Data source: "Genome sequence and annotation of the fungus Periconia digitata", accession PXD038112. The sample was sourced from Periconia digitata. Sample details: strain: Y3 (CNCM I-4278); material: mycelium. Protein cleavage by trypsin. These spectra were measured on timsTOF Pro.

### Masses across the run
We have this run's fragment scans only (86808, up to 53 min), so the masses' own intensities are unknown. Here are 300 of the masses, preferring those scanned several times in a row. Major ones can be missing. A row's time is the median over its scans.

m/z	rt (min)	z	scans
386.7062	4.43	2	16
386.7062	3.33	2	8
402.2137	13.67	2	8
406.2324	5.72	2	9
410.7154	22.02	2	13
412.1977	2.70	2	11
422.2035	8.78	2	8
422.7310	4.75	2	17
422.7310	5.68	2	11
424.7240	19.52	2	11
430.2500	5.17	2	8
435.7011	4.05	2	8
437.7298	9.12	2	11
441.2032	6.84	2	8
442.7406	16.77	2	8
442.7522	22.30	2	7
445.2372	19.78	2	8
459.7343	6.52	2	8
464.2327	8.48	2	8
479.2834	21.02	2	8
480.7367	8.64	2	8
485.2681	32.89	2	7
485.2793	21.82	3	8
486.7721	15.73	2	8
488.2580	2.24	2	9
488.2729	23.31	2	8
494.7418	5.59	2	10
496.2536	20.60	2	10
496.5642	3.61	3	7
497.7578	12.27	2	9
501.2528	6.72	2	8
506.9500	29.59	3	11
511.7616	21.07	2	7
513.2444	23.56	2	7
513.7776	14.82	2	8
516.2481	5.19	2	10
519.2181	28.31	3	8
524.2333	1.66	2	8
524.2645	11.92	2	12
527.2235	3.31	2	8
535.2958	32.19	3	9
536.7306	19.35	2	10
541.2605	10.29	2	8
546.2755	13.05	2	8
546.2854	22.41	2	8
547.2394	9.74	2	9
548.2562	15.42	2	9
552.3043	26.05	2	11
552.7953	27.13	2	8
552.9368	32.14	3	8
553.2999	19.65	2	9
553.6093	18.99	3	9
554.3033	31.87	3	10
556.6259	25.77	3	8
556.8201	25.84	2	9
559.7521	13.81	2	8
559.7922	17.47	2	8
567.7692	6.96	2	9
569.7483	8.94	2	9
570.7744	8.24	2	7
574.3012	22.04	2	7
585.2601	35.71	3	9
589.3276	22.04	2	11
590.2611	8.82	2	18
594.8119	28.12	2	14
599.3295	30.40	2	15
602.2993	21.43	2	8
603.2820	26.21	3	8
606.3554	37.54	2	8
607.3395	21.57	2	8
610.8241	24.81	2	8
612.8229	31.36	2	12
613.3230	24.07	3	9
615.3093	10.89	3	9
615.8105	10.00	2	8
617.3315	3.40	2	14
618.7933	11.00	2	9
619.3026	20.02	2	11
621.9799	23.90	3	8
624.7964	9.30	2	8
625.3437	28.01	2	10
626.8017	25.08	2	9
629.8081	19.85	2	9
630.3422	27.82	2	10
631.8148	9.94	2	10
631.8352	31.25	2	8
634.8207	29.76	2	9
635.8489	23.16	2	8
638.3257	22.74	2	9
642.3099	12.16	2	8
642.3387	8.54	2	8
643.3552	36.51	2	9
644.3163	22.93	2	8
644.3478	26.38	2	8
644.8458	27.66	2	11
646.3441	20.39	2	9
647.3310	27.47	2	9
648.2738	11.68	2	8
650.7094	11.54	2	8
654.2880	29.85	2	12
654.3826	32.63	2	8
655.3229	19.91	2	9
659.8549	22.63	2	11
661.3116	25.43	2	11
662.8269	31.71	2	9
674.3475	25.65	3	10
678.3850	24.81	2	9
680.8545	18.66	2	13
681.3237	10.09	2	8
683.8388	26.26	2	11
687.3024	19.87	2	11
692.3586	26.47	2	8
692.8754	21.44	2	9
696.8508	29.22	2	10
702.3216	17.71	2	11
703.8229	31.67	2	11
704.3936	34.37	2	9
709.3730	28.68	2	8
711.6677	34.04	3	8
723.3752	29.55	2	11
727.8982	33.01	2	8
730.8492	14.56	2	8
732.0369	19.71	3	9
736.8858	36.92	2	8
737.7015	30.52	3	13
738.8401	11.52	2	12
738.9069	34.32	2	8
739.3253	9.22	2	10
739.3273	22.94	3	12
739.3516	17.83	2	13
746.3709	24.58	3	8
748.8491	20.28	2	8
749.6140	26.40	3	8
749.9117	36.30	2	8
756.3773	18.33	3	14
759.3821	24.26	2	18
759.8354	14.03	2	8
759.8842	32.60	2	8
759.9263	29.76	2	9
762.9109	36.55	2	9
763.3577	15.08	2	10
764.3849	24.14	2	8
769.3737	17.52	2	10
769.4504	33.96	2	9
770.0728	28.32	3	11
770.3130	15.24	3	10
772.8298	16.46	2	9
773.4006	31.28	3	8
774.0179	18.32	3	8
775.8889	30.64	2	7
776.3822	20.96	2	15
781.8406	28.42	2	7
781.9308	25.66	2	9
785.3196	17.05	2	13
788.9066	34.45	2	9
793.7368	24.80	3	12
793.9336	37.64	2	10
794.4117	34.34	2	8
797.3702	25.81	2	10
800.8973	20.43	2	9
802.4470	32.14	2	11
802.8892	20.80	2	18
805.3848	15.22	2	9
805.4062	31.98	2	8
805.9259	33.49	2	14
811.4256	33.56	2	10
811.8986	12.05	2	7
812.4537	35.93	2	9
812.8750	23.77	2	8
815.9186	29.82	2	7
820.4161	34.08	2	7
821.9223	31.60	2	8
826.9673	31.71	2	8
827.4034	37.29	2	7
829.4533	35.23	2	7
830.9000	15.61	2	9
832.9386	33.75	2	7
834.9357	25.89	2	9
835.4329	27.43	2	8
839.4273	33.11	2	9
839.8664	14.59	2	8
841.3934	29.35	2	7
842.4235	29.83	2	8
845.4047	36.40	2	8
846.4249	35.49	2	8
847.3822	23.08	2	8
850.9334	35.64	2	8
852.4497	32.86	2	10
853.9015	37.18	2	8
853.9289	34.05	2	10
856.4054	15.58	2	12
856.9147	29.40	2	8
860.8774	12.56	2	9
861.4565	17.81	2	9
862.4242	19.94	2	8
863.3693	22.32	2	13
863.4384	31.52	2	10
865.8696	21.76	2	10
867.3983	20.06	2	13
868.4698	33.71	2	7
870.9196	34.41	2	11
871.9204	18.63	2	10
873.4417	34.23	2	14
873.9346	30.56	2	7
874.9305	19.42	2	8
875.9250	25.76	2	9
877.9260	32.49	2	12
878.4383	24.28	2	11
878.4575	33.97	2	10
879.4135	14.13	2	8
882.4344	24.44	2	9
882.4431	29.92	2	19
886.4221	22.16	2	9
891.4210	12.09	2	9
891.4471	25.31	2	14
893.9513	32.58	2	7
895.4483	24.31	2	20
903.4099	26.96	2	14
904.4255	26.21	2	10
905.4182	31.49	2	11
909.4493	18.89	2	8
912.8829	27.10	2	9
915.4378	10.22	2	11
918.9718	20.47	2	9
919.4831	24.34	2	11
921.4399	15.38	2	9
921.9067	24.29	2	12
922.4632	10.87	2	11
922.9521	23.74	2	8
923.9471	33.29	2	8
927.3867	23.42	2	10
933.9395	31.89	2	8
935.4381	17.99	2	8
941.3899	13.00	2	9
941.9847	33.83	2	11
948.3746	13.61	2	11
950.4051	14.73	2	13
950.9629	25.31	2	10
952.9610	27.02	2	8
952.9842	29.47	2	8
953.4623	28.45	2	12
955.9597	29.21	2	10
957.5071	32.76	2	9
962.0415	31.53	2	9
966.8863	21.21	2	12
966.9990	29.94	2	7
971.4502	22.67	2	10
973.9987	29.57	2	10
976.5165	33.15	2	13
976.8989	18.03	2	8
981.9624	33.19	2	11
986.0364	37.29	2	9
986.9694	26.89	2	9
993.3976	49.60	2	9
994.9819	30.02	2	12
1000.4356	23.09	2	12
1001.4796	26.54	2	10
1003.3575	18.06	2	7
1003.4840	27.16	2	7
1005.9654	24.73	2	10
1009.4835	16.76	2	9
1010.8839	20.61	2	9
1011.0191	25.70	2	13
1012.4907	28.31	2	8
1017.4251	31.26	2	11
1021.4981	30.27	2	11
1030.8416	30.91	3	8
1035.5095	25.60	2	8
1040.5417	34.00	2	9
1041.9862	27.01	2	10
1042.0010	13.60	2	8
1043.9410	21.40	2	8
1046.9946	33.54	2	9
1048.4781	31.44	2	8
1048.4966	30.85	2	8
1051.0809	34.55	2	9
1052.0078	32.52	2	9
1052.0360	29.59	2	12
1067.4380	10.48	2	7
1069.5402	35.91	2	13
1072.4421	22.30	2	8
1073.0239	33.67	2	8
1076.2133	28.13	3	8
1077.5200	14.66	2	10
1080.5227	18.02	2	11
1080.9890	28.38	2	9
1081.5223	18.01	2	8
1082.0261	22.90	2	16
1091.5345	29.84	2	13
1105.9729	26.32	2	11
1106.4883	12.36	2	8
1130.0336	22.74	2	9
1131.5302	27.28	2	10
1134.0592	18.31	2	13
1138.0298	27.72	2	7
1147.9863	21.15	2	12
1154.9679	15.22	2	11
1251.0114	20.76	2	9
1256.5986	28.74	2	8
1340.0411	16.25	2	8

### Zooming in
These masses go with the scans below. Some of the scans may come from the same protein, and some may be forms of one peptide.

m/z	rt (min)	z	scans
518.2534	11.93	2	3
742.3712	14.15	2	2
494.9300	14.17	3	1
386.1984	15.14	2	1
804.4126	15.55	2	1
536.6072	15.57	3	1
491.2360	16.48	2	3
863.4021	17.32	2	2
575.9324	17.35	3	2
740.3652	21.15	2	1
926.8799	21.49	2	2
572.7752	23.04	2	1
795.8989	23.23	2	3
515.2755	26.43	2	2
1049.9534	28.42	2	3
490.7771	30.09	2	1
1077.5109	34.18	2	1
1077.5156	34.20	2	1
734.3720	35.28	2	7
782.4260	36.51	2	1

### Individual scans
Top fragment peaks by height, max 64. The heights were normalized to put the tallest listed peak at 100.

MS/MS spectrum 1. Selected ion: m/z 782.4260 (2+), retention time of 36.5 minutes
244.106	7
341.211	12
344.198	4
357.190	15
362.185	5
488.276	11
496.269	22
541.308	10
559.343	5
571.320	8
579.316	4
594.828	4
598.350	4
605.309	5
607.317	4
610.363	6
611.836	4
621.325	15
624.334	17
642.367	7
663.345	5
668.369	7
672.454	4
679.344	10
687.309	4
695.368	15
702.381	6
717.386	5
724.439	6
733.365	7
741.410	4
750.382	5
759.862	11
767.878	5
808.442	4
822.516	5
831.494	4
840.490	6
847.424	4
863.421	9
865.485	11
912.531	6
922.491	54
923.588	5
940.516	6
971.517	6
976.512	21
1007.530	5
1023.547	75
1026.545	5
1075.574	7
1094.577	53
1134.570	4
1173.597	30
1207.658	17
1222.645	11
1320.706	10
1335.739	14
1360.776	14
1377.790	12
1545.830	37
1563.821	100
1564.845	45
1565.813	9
Fragment matches: y4+ = 496.27, y5+ = 624.33, y6+ = 695.37, y7+ = 808.44, y8+ = 865.49, y9+ = 922.49, y10+ = 1023.55, y11+ = 1094.58, y12+ = 1207.66, y14+ = 1377.79, b2+ = 244.11, b3+ = 357.19, b5+ = 541.31, b6+ = 642.37, b10+ = 940.52, y5-NH3+ = 607.32
Sequence: WGILATGGIAQTFTK (0.99)
Source protein: D-xylose 1-dehydrogenase (NADP(+), D-xylono-1,5-lactone-forming) (PDIGIT_LOCUS15147, A0A9W4XX53)

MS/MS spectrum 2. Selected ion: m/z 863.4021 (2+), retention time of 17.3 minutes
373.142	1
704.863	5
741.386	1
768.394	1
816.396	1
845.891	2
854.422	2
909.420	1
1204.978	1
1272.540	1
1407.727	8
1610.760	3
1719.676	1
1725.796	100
Fragment matches: y15+ = 1610.76
Sequence: DGTVEDKDWPQPGPGK (0.60)
Source protein: D-xylose 1-dehydrogenase (NADP(+), D-xylono-1,5-lactone-forming) (PDIGIT_LOCUS15147, A0A9W4XX53), if the peptide is right

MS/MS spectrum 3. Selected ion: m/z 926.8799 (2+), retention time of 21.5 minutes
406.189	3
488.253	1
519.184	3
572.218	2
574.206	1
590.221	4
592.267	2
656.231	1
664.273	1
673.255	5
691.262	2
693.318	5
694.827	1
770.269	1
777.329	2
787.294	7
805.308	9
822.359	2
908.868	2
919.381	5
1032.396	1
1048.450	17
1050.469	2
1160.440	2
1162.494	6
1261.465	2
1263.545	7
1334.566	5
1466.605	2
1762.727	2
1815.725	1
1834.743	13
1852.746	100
Fragment matches: y4+ = 406.19, y5+ = 592.27, y6+ = 693.32, y7+ = 822.36, y9+ = 1048.45, y10+ = 1162.49, y11+ = 1263.55, y12+ = 1334.57, b5+ = 519.18, b6+ = 590.22, b7+ = 691.26, b8+ = 805.31, b11+ = 1160.44, b6-H2O+ = 572.22, b7-H2O+ = 673.26, b8-H2O+ = 787.29, precursor+ = 1852.75
Sequence: ADNSMATNPEETWSDGK (0.99)
Source protein: D-xylose 1-dehydrogenase (NADP(+), D-xylono-1,5-lactone-forming) (PDIGIT_LOCUS15147, A0A9W4XX53)

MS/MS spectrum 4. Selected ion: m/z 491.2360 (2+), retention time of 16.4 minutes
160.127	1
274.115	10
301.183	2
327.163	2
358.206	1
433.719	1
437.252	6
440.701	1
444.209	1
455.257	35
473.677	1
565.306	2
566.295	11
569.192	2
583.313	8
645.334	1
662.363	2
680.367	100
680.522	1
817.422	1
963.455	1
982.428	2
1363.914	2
Fragment matches: y3+ = 301.18, y4+ = 358.21, y5+ = 455.26, y6+ = 583.31, y7+ = 680.37, y8++ = 433.72, y6-NH3+ = 566.30, a2+ = 274.12
Sequence: DWPQPGPGK (0.99)
Source protein: D-xylose 1-dehydrogenase (NADP(+), D-xylono-1,5-lactone-forming) (PDIGIT_LOCUS15147, A0A9W4XX53)

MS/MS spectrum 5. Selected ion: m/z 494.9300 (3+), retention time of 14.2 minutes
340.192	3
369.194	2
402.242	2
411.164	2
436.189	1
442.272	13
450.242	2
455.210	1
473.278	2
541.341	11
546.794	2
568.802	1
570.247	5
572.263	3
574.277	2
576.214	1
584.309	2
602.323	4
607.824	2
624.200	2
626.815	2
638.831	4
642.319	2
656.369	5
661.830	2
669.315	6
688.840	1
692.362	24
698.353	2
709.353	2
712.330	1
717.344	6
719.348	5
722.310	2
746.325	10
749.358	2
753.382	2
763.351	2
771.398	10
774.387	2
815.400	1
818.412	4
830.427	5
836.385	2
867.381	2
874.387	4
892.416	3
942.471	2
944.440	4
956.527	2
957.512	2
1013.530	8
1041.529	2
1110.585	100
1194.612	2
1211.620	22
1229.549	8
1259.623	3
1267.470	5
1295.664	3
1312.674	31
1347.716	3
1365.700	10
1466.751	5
Fragment matches: y4+ = 442.27, y5+ = 541.34, y6+ = 656.37, y7+ = 771.40, y8++ = 450.24, y9+ = 956.53, y10+ = 1013.53, y11+ = 1110.59, y12+ = 1211.62, y13+ = 1312.67, y14++ = 692.36, b7+ = 584.31, b10+ = 942.47, b11+ = 1041.53, y7-H2O+ = 753.38, y11-H2O++ = 546.79, y12-NH3+ = 1194.61, y13-NH3+ = 1295.66, y14-H2O+ = 1365.70, int PGGKDD = 570.25
Sequence: VATTPGGKDDVPGIR (0.99)
Source protein: D-xylose 1-dehydrogenase (NADP(+), D-xylono-1,5-lactone-forming) (PDIGIT_LOCUS15147, A0A9W4XX53)

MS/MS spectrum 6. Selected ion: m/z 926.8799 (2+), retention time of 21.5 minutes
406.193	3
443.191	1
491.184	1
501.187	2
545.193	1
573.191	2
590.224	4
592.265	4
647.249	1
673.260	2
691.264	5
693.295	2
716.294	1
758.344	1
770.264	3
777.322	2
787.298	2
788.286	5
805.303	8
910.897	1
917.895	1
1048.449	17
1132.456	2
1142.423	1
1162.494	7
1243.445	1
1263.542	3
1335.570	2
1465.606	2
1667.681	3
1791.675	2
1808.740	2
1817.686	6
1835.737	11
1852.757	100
Same precursor as scan 3 and at about the same time. The peaks in common include that scan's b6+, b7+, b8+, y4+, y5+, y9+, y10+ and y11+.
Fragment matches: y4+ = 406.19, y5+ = 592.27, y9+ = 1048.45, y10+ = 1162.49, y11+ = 1263.54, y13+ = 1465.61, b6+ = 590.22, b7+ = 691.26, b8+ = 805.30, b6-NH3+ = 573.19, b7-H2O+ = 673.26, b8-H2O+ = 787.30, b8-NH3+ = 788.29, b11-H2O+ = 1142.42, precursor-H2O++ = 917.90, precursor+ = 1852.76
Sequence: ADNSMATNPEETWSDGK (0.90)
Source protein: D-xylose 1-dehydrogenase (NADP(+), D-xylono-1,5-lactone-forming) (PDIGIT_LOCUS15147, A0A9W4XX53)

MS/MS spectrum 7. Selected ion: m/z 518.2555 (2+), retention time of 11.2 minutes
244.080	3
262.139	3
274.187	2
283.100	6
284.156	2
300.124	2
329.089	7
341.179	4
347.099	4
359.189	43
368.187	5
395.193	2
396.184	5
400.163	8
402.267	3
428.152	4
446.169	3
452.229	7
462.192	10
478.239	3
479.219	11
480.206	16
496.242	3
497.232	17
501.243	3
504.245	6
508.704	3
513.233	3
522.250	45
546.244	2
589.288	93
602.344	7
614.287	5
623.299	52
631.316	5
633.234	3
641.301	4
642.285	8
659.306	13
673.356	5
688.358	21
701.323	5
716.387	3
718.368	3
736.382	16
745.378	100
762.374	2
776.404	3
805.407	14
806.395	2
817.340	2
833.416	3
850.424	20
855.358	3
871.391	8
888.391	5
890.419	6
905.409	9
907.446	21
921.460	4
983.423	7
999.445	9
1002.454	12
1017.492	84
Fragment matches: y2+ = 262.14, y3+ = 359.19, y4+ = 522.25, y5+ = 623.30, y6+ = 736.38, y7+ = 850.42, y8+ = 907.45, y3-H2O+ = 341.18, y4-H2O+ = 504.25, y6-H2O+ = 718.37, y8-NH3+ = 890.42, b3-NH3+ = 283.10, b4-NH3+ = 396.18, b5-NH3+ = 497.23, b6-H2O+ = 659.31, b8-H2O+ = 871.39
Sequence: QGNLTYPDK (0.99)
Source protein: D-xylose 1-dehydrogenase (NADP(+), D-xylono-1,5-lactone-forming) (PDIGIT_LOCUS15147, A0A9W4XX53)
Apparently also in the isolation window: EC(cam)GVADEVR [z=2] - y2+ = 274.19, b3+ = 347.10, b4+ = 446.17, y5+ = 589.29, y6+ = 688.36, y7+ = 745.38, y8+ = 905.41

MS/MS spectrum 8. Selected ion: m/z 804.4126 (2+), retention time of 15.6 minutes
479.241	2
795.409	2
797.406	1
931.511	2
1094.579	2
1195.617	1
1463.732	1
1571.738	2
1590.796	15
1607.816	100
Compared with scan 7, this peptide measures about 572.31 Da heavier. Moved by the same mass: scan 7's y3+ to 931.51 (y8+ here), y4+ to 1094.58 (y9+ here), y5+ to 1195.62 (y10+ here).
Fragment matches: y8+ = 931.51, y9+ = 1094.58, y10+ = 1195.62, precursor-H2O++ = 795.41
Sequence: QGNLTYPDKIETTK (0.60)
Source protein: D-xylose 1-dehydrogenase (NADP(+), D-xylono-1,5-lactone-forming) (PDIGIT_LOCUS15147, A0A9W4XX53), if the peptide is right

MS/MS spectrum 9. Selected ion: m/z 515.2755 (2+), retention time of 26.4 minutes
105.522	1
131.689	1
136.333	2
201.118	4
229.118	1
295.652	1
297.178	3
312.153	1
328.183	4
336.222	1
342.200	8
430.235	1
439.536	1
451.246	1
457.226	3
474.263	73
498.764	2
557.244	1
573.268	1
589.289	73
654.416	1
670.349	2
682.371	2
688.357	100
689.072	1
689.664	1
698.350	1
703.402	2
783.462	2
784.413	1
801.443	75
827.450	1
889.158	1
Fragment matches: y4+ = 474.26, y5+ = 589.29, y6+ = 688.36, y7+ = 801.44, b2+ = 229.12, b3+ = 342.20, y6-H2O+ = 670.35, y7-NH3+ = 784.41, int VDP = 312.15, int LVD = 328.18
Sequence: DLLVDPTTR (0.99)
Source protein: D-xylose 1-dehydrogenase (NADP(+), D-xylono-1,5-lactone-forming) (PDIGIT_LOCUS15147, A0A9W4XX53)

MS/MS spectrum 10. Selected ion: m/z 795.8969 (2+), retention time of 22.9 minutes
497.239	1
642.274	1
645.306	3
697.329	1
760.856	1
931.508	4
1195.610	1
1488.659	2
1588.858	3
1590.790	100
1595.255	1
Fragment matches: y8+ = 931.51, y10+ = 1195.61, b5+ = 497.24
Sequence: (pyro)-QGNLTYPDKIETTK (0.60)
Source protein: D-xylose 1-dehydrogenase (NADP(+), D-xylono-1,5-lactone-forming) (PDIGIT_LOCUS15147, A0A9W4XX53), if the peptide is right

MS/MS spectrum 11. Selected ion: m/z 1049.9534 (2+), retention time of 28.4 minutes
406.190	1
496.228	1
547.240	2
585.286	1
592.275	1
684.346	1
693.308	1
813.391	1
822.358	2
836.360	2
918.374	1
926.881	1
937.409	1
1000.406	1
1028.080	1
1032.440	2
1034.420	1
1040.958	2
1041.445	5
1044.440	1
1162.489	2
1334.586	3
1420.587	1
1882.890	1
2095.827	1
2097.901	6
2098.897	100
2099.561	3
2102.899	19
Relative to scan 3, this peptide measures about 246.15 Da heavier. The peaks in common include that scan's y4+, y5+, y6+, y7+, y10+ and y12+. Shifted by that mass: that scan's b6+ to 836.36 (b8+ here), b7+ to 937.41 (b9+ here).
Fragment matches: y4+ = 406.19, y5+ = 592.28, y6+ = 693.31, y7+ = 822.36, y10+ = 1162.49, y12+ = 1334.59, y17++ = 926.88, y18++ = 1000.41, b5+ = 547.24, b8+ = 836.36, b9+ = 937.41, y17-NH3++ = 918.37, b10-NH3+ = 1034.42, precursor-H2O++ = 1040.96, precursor-NH3++ = 1041.45, precursor+ = 2098.90
Sequence: VFADNSMATNPEETWSDGK (0.99)
Source protein: D-xylose 1-dehydrogenase (NADP(+), D-xylono-1,5-lactone-forming) (PDIGIT_LOCUS15147, A0A9W4XX53)

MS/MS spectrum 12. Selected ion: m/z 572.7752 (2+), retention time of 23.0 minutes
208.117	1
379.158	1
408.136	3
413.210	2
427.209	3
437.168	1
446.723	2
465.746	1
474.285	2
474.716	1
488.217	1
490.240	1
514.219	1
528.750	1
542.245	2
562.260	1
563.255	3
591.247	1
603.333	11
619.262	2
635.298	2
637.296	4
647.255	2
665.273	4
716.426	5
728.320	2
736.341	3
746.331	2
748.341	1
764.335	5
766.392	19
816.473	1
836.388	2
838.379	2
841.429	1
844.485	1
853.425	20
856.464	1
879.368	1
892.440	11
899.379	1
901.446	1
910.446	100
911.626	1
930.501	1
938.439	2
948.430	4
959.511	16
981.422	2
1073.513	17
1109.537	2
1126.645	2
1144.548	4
Fragment matches: y4+ = 474.29, y5+ = 603.33, y6+ = 766.39, y7+ = 853.43, y7++ = 427.21, y8+ = 910.45, y9+ = 1073.51, b4+ = 379.16, b8+ = 899.38, y7-NH3+ = 836.39, y8-H2O+ = 892.44, y8-H2O++ = 446.72, y9-NH3++ = 528.75, precursor+ = 1144.55, int YED = 408.14
Sequence: AYGSYEDLVK (0.99)
Source protein: D-xylose 1-dehydrogenase (NADP(+), D-xylono-1,5-lactone-forming) (PDIGIT_LOCUS15147, A0A9W4XX53)

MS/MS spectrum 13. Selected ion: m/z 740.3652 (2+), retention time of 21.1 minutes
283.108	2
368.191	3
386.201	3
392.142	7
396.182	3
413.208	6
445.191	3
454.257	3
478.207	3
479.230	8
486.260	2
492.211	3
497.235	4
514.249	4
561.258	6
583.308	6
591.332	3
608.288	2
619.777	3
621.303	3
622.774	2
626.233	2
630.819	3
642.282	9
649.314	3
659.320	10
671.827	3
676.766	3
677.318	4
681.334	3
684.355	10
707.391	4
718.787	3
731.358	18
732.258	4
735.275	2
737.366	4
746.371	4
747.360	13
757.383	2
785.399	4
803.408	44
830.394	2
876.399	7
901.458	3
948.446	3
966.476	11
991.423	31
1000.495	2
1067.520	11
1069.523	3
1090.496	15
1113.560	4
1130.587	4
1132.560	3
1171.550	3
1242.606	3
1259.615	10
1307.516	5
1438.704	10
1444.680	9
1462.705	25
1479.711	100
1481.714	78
Relative to scan 7, the neutral mass is about 444.22 Da heavier. Moved by the same mass: that scan's y3+ to 803.41 (y7+ here), y4+ to 966.48 (y8+ here), y5+ to 1067.52 (y9+ here).
Fragment matches: y5+ = 591.33, y7+ = 803.41, y8+ = 966.48, y9+ = 1067.52, b4+ = 413.21, b5+ = 514.25, b6+ = 677.32, b10+ = 1130.59, b11+ = 1259.62, y7-H2O+ = 785.40, y8-H2O+ = 948.45, b3-NH3+ = 283.11, b4-NH3+ = 396.18, b5-NH3+ = 497.24, b6-H2O+ = 659.32, b10-NH3+ = 1113.56, b11-NH3+ = 1242.61, b11-H2O++ = 621.30, b12-H2O++ = 671.83, a5+ = 486.26, precursor-H2O++ = 731.36, int GNLT = 386.20, int PDKIE = 583.31, int PDKIET = 684.36
Sequence: QGNLTYPDKIETT (0.99)
Source protein: D-xylose 1-dehydrogenase (NADP(+), D-xylono-1,5-lactone-forming) (PDIGIT_LOCUS15147, A0A9W4XX53)

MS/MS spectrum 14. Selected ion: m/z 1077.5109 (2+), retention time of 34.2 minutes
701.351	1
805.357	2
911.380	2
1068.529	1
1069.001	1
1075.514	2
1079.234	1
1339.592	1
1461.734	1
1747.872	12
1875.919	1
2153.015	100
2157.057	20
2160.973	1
Fragment matches: y17+ = 1747.87, precursor-H2O++ = 1068.53, precursor-NH3++ = 1069.00
Sequence: NYEPTGAADESSTIVLSFPR (0.60)
Source protein: D-xylose 1-dehydrogenase (NADP(+), D-xylono-1,5-lactone-forming) (PDIGIT_LOCUS15147, A0A9W4XX53), if the peptide is right

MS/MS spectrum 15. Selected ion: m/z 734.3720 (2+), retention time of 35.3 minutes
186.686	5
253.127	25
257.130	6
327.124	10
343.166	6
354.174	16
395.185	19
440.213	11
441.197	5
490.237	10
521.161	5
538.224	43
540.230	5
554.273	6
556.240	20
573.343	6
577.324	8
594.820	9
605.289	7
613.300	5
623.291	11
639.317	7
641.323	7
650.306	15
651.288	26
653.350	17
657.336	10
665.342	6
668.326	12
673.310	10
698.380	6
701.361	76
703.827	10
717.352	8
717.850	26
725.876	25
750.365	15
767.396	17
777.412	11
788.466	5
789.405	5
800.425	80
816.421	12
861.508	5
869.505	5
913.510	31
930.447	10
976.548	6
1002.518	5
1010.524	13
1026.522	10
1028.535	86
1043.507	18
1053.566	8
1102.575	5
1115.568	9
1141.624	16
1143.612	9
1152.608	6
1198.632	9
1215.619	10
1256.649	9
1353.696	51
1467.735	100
Fragment matches: y2+ = 253.13, y3+ = 354.17, y6+ = 701.36, y7+ = 800.43, y8+ = 913.51, y9+ = 1028.54, y10+ = 1141.62, y11+ = 1256.65, y12+ = 1353.70, b3+ = 327.12, b4+ = 440.21, b6+ = 668.33, b7+ = 767.40, b8+ = 930.45, b11+ = 1215.62, y9-H2O+ = 1010.52, b5-NH3+ = 538.22, b6-H2O+ = 650.31, b6-NH3+ = 651.29, b7-NH3+ = 750.37, b9-NH3+ = 1026.52, precursor-NH3++ = 725.88, precursor+ = 1467.74, int PDID = 441.20, int PDIDIV = 653.35
Sequence: NPDIDIVYIATPH (0.99)
Source protein: D-xylose 1-dehydrogenase (NADP(+), D-xylono-1,5-lactone-forming) (PDIGIT_LOCUS15147, A0A9W4XX53)

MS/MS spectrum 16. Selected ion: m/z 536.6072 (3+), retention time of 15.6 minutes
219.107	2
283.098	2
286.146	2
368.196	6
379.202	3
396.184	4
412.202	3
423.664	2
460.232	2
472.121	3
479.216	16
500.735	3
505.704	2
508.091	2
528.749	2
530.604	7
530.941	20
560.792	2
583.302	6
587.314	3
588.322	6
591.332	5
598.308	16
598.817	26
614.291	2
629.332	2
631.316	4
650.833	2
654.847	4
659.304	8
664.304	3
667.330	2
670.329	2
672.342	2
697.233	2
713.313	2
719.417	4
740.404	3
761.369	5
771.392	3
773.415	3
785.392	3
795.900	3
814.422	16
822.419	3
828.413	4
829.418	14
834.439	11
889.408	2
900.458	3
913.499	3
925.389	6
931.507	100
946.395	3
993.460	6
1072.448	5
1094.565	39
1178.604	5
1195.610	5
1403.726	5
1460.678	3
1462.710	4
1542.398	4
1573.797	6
Relative to scan 13, the neutral mass is about 128.08 Da heavier. Shifted by that mass: scan 13's y5+ to 719.42 (y6+ here), y7+ to 931.51 (y8+ here), y8+ to 1094.57 (y9+ here), y9+ to 1195.61 (y10+ here).
Fragment matches: y5+ = 591.33, y6+ = 719.42, y7+ = 834.44, y8+ = 931.51, y9+ = 1094.57, y10+ = 1195.61, y10++ = 598.31, y11++ = 654.85, b8+ = 889.41, y4-H2O+ = 460.23, y8-H2O+ = 913.50, y10-NH3+ = 1178.60, y13-NH3+ = 1462.71, b3-NH3+ = 283.10, b4-NH3+ = 396.18, b6-H2O+ = 659.30, b9-NH3++ = 500.74, precursor-H2O+++ = 530.60, precursor-NH3+++ = 530.94, int PDKIE = 583.30
Sequence: QGNLTYPDKIETTK (0.90)
Source protein: D-xylose 1-dehydrogenase (NADP(+), D-xylono-1,5-lactone-forming) (PDIGIT_LOCUS15147, A0A9W4XX53)

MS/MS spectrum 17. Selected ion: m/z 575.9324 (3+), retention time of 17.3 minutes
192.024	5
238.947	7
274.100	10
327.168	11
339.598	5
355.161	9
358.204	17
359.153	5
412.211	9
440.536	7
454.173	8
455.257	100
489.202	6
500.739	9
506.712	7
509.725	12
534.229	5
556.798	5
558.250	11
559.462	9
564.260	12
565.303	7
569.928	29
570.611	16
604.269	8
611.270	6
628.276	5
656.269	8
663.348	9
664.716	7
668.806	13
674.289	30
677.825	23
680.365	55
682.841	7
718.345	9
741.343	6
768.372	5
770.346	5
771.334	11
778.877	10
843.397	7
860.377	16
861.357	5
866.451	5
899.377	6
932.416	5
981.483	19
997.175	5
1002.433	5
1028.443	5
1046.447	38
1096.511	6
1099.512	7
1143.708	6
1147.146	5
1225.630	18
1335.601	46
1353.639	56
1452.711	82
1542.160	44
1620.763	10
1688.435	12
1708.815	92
Compared with scan 4, the neutral mass is about 744.32 Da heavier. Recurring here: scan 4's y4+, y5+ and y7+.
Fragment matches: y4+ = 358.20, y5+ = 455.26, y7+ = 680.37, y8+ = 866.45, y9+ = 981.48, y12+ = 1353.64, y13+ = 1452.71, b3+ = 274.10, b8+ = 860.38, b9+ = 1046.45, y7-NH3+ = 663.35, y12-NH3++ = 668.81, y13-NH3++ = 718.35, y14-H2O++ = 768.37, b4-H2O+ = 355.16, b9-H2O+ = 1028.44, precursor-H2O+++ = 569.93, int DKD = 359.15
Sequence: DGTVEDKDWPQPGPGK (0.90)
Source protein: D-xylose 1-dehydrogenase (NADP(+), D-xylono-1,5-lactone-forming) (PDIGIT_LOCUS15147, A0A9W4XX53)

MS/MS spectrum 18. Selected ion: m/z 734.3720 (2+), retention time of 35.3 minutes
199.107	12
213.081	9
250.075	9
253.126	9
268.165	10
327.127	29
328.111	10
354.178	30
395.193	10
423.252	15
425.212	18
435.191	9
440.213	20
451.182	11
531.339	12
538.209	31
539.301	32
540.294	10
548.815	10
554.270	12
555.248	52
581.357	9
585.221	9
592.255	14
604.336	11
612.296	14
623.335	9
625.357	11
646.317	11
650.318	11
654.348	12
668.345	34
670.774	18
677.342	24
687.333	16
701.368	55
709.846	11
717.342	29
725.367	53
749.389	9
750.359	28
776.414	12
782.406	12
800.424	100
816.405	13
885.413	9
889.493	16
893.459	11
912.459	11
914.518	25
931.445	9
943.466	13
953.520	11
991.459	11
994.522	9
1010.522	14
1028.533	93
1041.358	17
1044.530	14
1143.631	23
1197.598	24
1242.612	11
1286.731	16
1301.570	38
The same precursor as scan 15 and at about the same time. Shared peaks include scan 15's b3+, b4+, y2+, y3+, y6+, y7+ and y9+.
Fragment matches: y2+ = 253.13, y3+ = 354.18, y4+ = 425.21, y6+ = 701.37, y7+ = 800.42, y9+ = 1028.53, y12++ = 677.34, b3+ = 327.13, b4+ = 440.21, b5+ = 555.25, y7-H2O+ = 782.41, y9-H2O+ = 1010.52, y12-H2O++ = 668.35, b5-NH3+ = 538.21, b6-H2O+ = 650.32, b7-H2O+ = 749.39, b7-NH3+ = 750.36, b8-H2O+ = 912.46, b11-H2O+ = 1197.60, precursor-H2O++ = 725.37, int TP = 199.11
Sequence: NPDIDIVYIATPH (0.99)
Source protein: D-xylose 1-dehydrogenase (NADP(+), D-xylono-1,5-lactone-forming) (PDIGIT_LOCUS15147, A0A9W4XX53)

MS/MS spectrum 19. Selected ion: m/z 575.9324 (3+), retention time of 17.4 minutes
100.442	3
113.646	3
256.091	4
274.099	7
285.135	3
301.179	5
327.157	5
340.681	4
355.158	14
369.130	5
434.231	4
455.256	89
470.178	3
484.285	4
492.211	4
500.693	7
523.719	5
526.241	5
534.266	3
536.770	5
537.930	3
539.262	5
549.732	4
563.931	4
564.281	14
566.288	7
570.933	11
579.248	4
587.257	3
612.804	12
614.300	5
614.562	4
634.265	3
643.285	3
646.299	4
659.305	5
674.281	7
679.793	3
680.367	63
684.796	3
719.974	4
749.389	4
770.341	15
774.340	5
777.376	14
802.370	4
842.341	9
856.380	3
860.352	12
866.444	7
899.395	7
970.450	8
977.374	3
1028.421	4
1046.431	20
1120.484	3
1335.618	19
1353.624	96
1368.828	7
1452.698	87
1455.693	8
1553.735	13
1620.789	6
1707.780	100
Same precursor as scan 17 and at about the same time. The peaks in common include that scan's b3+, b9+, y5+, y7+, y8+, y12+ and y13+.
Fragment matches: y3+ = 301.18, y5+ = 455.26, y7+ = 680.37, y7++ = 340.68, y8+ = 866.44, y11++ = 612.80, y12+ = 1353.62, y13+ = 1452.70, y14+ = 1553.74, y14++ = 777.38, b3+ = 274.10, b8+ = 860.35, b9+ = 1046.43, b9++ = 523.72, b12++ = 684.80, y6-NH3+ = 566.29, y12-H2O+ = 1335.62, b3-H2O+ = 256.09, b4-H2O+ = 355.16, b8-H2O+ = 842.34, b9-H2O+ = 1028.42
Sequence: DGTVEDKDWPQPGPGK (0.99)
Source protein: D-xylose 1-dehydrogenase (NADP(+), D-xylono-1,5-lactone-forming) (PDIGIT_LOCUS15147, A0A9W4XX53)

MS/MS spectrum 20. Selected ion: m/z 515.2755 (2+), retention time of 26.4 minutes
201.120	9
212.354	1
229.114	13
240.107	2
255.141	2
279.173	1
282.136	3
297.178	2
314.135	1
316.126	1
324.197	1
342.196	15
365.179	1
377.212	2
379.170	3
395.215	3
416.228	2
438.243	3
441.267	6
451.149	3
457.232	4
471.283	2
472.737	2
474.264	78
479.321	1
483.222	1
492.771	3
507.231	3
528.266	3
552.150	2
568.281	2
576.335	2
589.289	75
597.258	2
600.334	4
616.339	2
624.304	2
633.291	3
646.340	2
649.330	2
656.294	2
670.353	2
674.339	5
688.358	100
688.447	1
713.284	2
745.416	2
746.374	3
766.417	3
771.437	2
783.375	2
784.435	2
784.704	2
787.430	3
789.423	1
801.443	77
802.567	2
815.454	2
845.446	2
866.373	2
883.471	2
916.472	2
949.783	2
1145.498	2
Same precursor as scan 9 and at about the same time. Shared peaks include scan 9's b2+, b3+, y4+, y5+, y6+ and y7+.
Fragment matches: y3+ = 377.21, y4+ = 474.26, y5+ = 589.29, y6+ = 688.36, y7+ = 801.44, b2+ = 229.11, b3+ = 342.20, b4+ = 441.27, y4-NH3+ = 457.23, y6-H2O+ = 670.35, a2+ = 201.12, int DPT = 314.14
Sequence: DLLVDPTTR (0.99)
Source protein: D-xylose 1-dehydrogenase (NADP(+), D-xylono-1,5-lactone-forming) (PDIGIT_LOCUS15147, A0A9W4XX53)

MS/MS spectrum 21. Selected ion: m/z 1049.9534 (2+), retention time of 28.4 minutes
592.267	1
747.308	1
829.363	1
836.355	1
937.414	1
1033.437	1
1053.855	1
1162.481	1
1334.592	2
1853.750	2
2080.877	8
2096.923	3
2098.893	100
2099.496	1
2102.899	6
Same precursor as scan 11 and at about the same time. Shared peaks include that scan's b8+, b9+, y5+, y10+ and y12+.
Fragment matches: y5+ = 592.27, y10+ = 1162.48, y12+ = 1334.59, b8+ = 836.36, b9+ = 937.41, b7-H2O+ = 747.31, b10-H2O+ = 1033.44, precursor+ = 2098.89
Sequence: VFADNSMATNPEETWSDGK (0.60)
Source protein: D-xylose 1-dehydrogenase (NADP(+), D-xylono-1,5-lactone-forming) (PDIGIT_LOCUS15147, A0A9W4XX53), if the peptide is right

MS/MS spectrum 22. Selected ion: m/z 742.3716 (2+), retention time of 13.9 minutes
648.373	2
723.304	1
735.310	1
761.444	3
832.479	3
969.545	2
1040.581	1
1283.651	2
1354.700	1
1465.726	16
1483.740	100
Fragment matches: y6+ = 648.37, y7+ = 761.44, y8+ = 832.48, y9+ = 969.55, y10+ = 1040.58, y13+ = 1283.65, y14+ = 1354.70, b8+ = 723.30, precursor+ = 1483.74
Sequence: EAGGEAHAIATTSLR (0.90)
Source protein: D-xylose 1-dehydrogenase (NADP(+), D-xylono-1,5-lactone-forming) (PDIGIT_LOCUS15147, A0A9W4XX53)

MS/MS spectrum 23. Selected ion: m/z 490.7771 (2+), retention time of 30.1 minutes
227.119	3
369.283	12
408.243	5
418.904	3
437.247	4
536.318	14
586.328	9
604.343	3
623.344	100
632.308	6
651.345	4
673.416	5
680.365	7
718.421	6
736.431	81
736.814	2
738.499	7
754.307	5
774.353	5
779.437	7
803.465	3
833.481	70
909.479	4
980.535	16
Fragment matches: y3+ = 437.25, y4+ = 536.32, y5+ = 623.34, y6+ = 736.43, y7+ = 833.48, y6-H2O+ = 718.42, y7-H2O++ = 408.24, b2-H2O+ = 227.12
Sequence: FPLSVYVR (0.99)
Source protein: D-xylose 1-dehydrogenase (NADP(+), D-xylono-1,5-lactone-forming) (PDIGIT_LOCUS15147, A0A9W4XX53)

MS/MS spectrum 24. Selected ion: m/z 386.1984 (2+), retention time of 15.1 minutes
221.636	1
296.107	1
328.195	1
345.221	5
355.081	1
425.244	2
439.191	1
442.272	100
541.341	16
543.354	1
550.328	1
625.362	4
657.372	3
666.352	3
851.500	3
Fragment matches: y3+ = 345.22, y4+ = 442.27, y5+ = 541.34, y3-NH3+ = 328.20, y4-NH3+ = 425.24
Sequence: DDVPGIR (0.99)
Source protein: D-xylose 1-dehydrogenase (NADP(+), D-xylono-1,5-lactone-forming) (PDIGIT_LOCUS15147, A0A9W4XX53)

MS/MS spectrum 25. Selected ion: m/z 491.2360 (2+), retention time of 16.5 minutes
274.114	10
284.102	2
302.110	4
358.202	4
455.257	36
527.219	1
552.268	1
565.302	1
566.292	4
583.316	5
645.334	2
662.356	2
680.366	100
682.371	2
The same precursor as scan 4 and at about the same time. The peaks in common include scan 4's y4+, y5+, y6+ and y7+.
Fragment matches: y4+ = 358.20, y5+ = 455.26, y6+ = 583.32, y7+ = 680.37, b2+ = 302.11, b4+ = 527.22, y6-NH3+ = 566.29, b2-H2O+ = 284.10, a2+ = 274.11
Sequence: DWPQPGPGK (0.99)
Source protein: D-xylose 1-dehydrogenase (NADP(+), D-xylono-1,5-lactone-forming) (PDIGIT_LOCUS15147, A0A9W4XX53)

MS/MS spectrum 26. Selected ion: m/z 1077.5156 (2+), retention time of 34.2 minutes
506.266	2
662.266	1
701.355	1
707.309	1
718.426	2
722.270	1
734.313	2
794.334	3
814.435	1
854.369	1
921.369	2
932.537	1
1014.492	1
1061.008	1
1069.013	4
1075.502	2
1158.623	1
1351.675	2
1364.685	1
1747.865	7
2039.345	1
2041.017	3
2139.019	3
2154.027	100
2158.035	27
Fragment matches: y4+ = 506.27, y6+ = 718.43, y17+ = 1747.87, b6+ = 662.27, precursor-NH3++ = 1069.01, precursor+ = 2154.03
Sequence: NYEPTGAADESSTIVLSFPR (0.60)
Source protein: D-xylose 1-dehydrogenase (NADP(+), D-xylono-1,5-lactone-forming) (PDIGIT_LOCUS15147, A0A9W4XX53), if the peptide is right

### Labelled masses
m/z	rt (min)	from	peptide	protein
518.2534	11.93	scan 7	QGNLTYPDK	D-xylose 1-dehydrogenase (NADP(+), D-xylono-1,5-lactone-forming) (A0A9W4XX53)
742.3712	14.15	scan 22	EAGGEAHAIATTSLR	D-xylose 1-dehydrogenase (NADP(+), D-xylono-1,5-lactone-forming) (A0A9W4XX53)
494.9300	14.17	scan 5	VATTPGGKDDVPGIR	D-xylose 1-dehydrogenase (NADP(+), D-xylono-1,5-lactone-forming) (A0A9W4XX53)
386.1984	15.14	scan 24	DDVPGIR	D-xylose 1-dehydrogenase (NADP(+), D-xylono-1,5-lactone-forming) (A0A9W4XX53)
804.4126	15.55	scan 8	QGNLTYPDKIETTK (uncertain)	D-xylose 1-dehydrogenase (NADP(+), D-xylono-1,5-lactone-forming) (A0A9W4XX53), if the peptide is right
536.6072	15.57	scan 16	QGNLTYPDKIETTK	D-xylose 1-dehydrogenase (NADP(+), D-xylono-1,5-lactone-forming) (A0A9W4XX53)
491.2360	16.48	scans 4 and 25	DWPQPGPGK	D-xylose 1-dehydrogenase (NADP(+), D-xylono-1,5-lactone-forming) (A0A9W4XX53)
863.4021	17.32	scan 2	DGTVEDKDWPQPGPGK (uncertain)	D-xylose 1-dehydrogenase (NADP(+), D-xylono-1,5-lactone-forming) (A0A9W4XX53), if the peptide is right
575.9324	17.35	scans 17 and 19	DGTVEDKDWPQPGPGK	D-xylose 1-dehydrogenase (NADP(+), D-xylono-1,5-lactone-forming) (A0A9W4XX53)
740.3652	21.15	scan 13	QGNLTYPDKIETT	D-xylose 1-dehydrogenase (NADP(+), D-xylono-1,5-lactone-forming) (A0A9W4XX53)
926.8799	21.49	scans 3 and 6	ADNSMATNPEETWSDGK	D-xylose 1-dehydrogenase (NADP(+), D-xylono-1,5-lactone-forming) (A0A9W4XX53)
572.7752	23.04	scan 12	AYGSYEDLVK	D-xylose 1-dehydrogenase (NADP(+), D-xylono-1,5-lactone-forming) (A0A9W4XX53)
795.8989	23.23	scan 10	(pyro)-QGNLTYPDKIETTK (uncertain)	D-xylose 1-dehydrogenase (NADP(+), D-xylono-1,5-lactone-forming) (A0A9W4XX53), if the peptide is right
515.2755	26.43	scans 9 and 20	DLLVDPTTR	D-xylose 1-dehydrogenase (NADP(+), D-xylono-1,5-lactone-forming) (A0A9W4XX53)
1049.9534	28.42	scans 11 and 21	VFADNSMATNPEETWSDGK	D-xylose 1-dehydrogenase (NADP(+), D-xylono-1,5-lactone-forming) (A0A9W4XX53)
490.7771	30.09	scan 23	FPLSVYVR	D-xylose 1-dehydrogenase (NADP(+), D-xylono-1,5-lactone-forming) (A0A9W4XX53)
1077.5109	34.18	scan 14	NYEPTGAADESSTIVLSFPR (uncertain)	D-xylose 1-dehydrogenase (NADP(+), D-xylono-1,5-lactone-forming) (A0A9W4XX53), if the peptide is right
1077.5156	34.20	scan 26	NYEPTGAADESSTIVLSFPR (uncertain)	D-xylose 1-dehydrogenase (NADP(+), D-xylono-1,5-lactone-forming) (A0A9W4XX53), if the peptide is right
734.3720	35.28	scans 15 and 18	NPDIDIVYIATPH	D-xylose 1-dehydrogenase (NADP(+), D-xylono-1,5-lactone-forming) (A0A9W4XX53)
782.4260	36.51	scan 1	WGILATGGIAQTFTK	D-xylose 1-dehydrogenase (NADP(+), D-xylono-1,5-lactone-forming) (A0A9W4XX53)

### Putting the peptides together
- Scans 1, 3, 4, 5, 6, 7, 9, 11, 12, 13, 15, 16, 17, 18, 19, 20, 22, 23, 24 and 25: 15 peptides of D-xylose 1-dehydrogenase (NADP(+), D-xylono-1,5-lactone-forming) (PDIGIT_LOCUS15147, A0A9W4XX53). These scans cover residues 71-94, 130-152, 205-212, 226-244, 314-343, 369-384 and 444-457 of its 462 residues. Scans 2, 8, 10, 14, 21 and 26 may belong here too.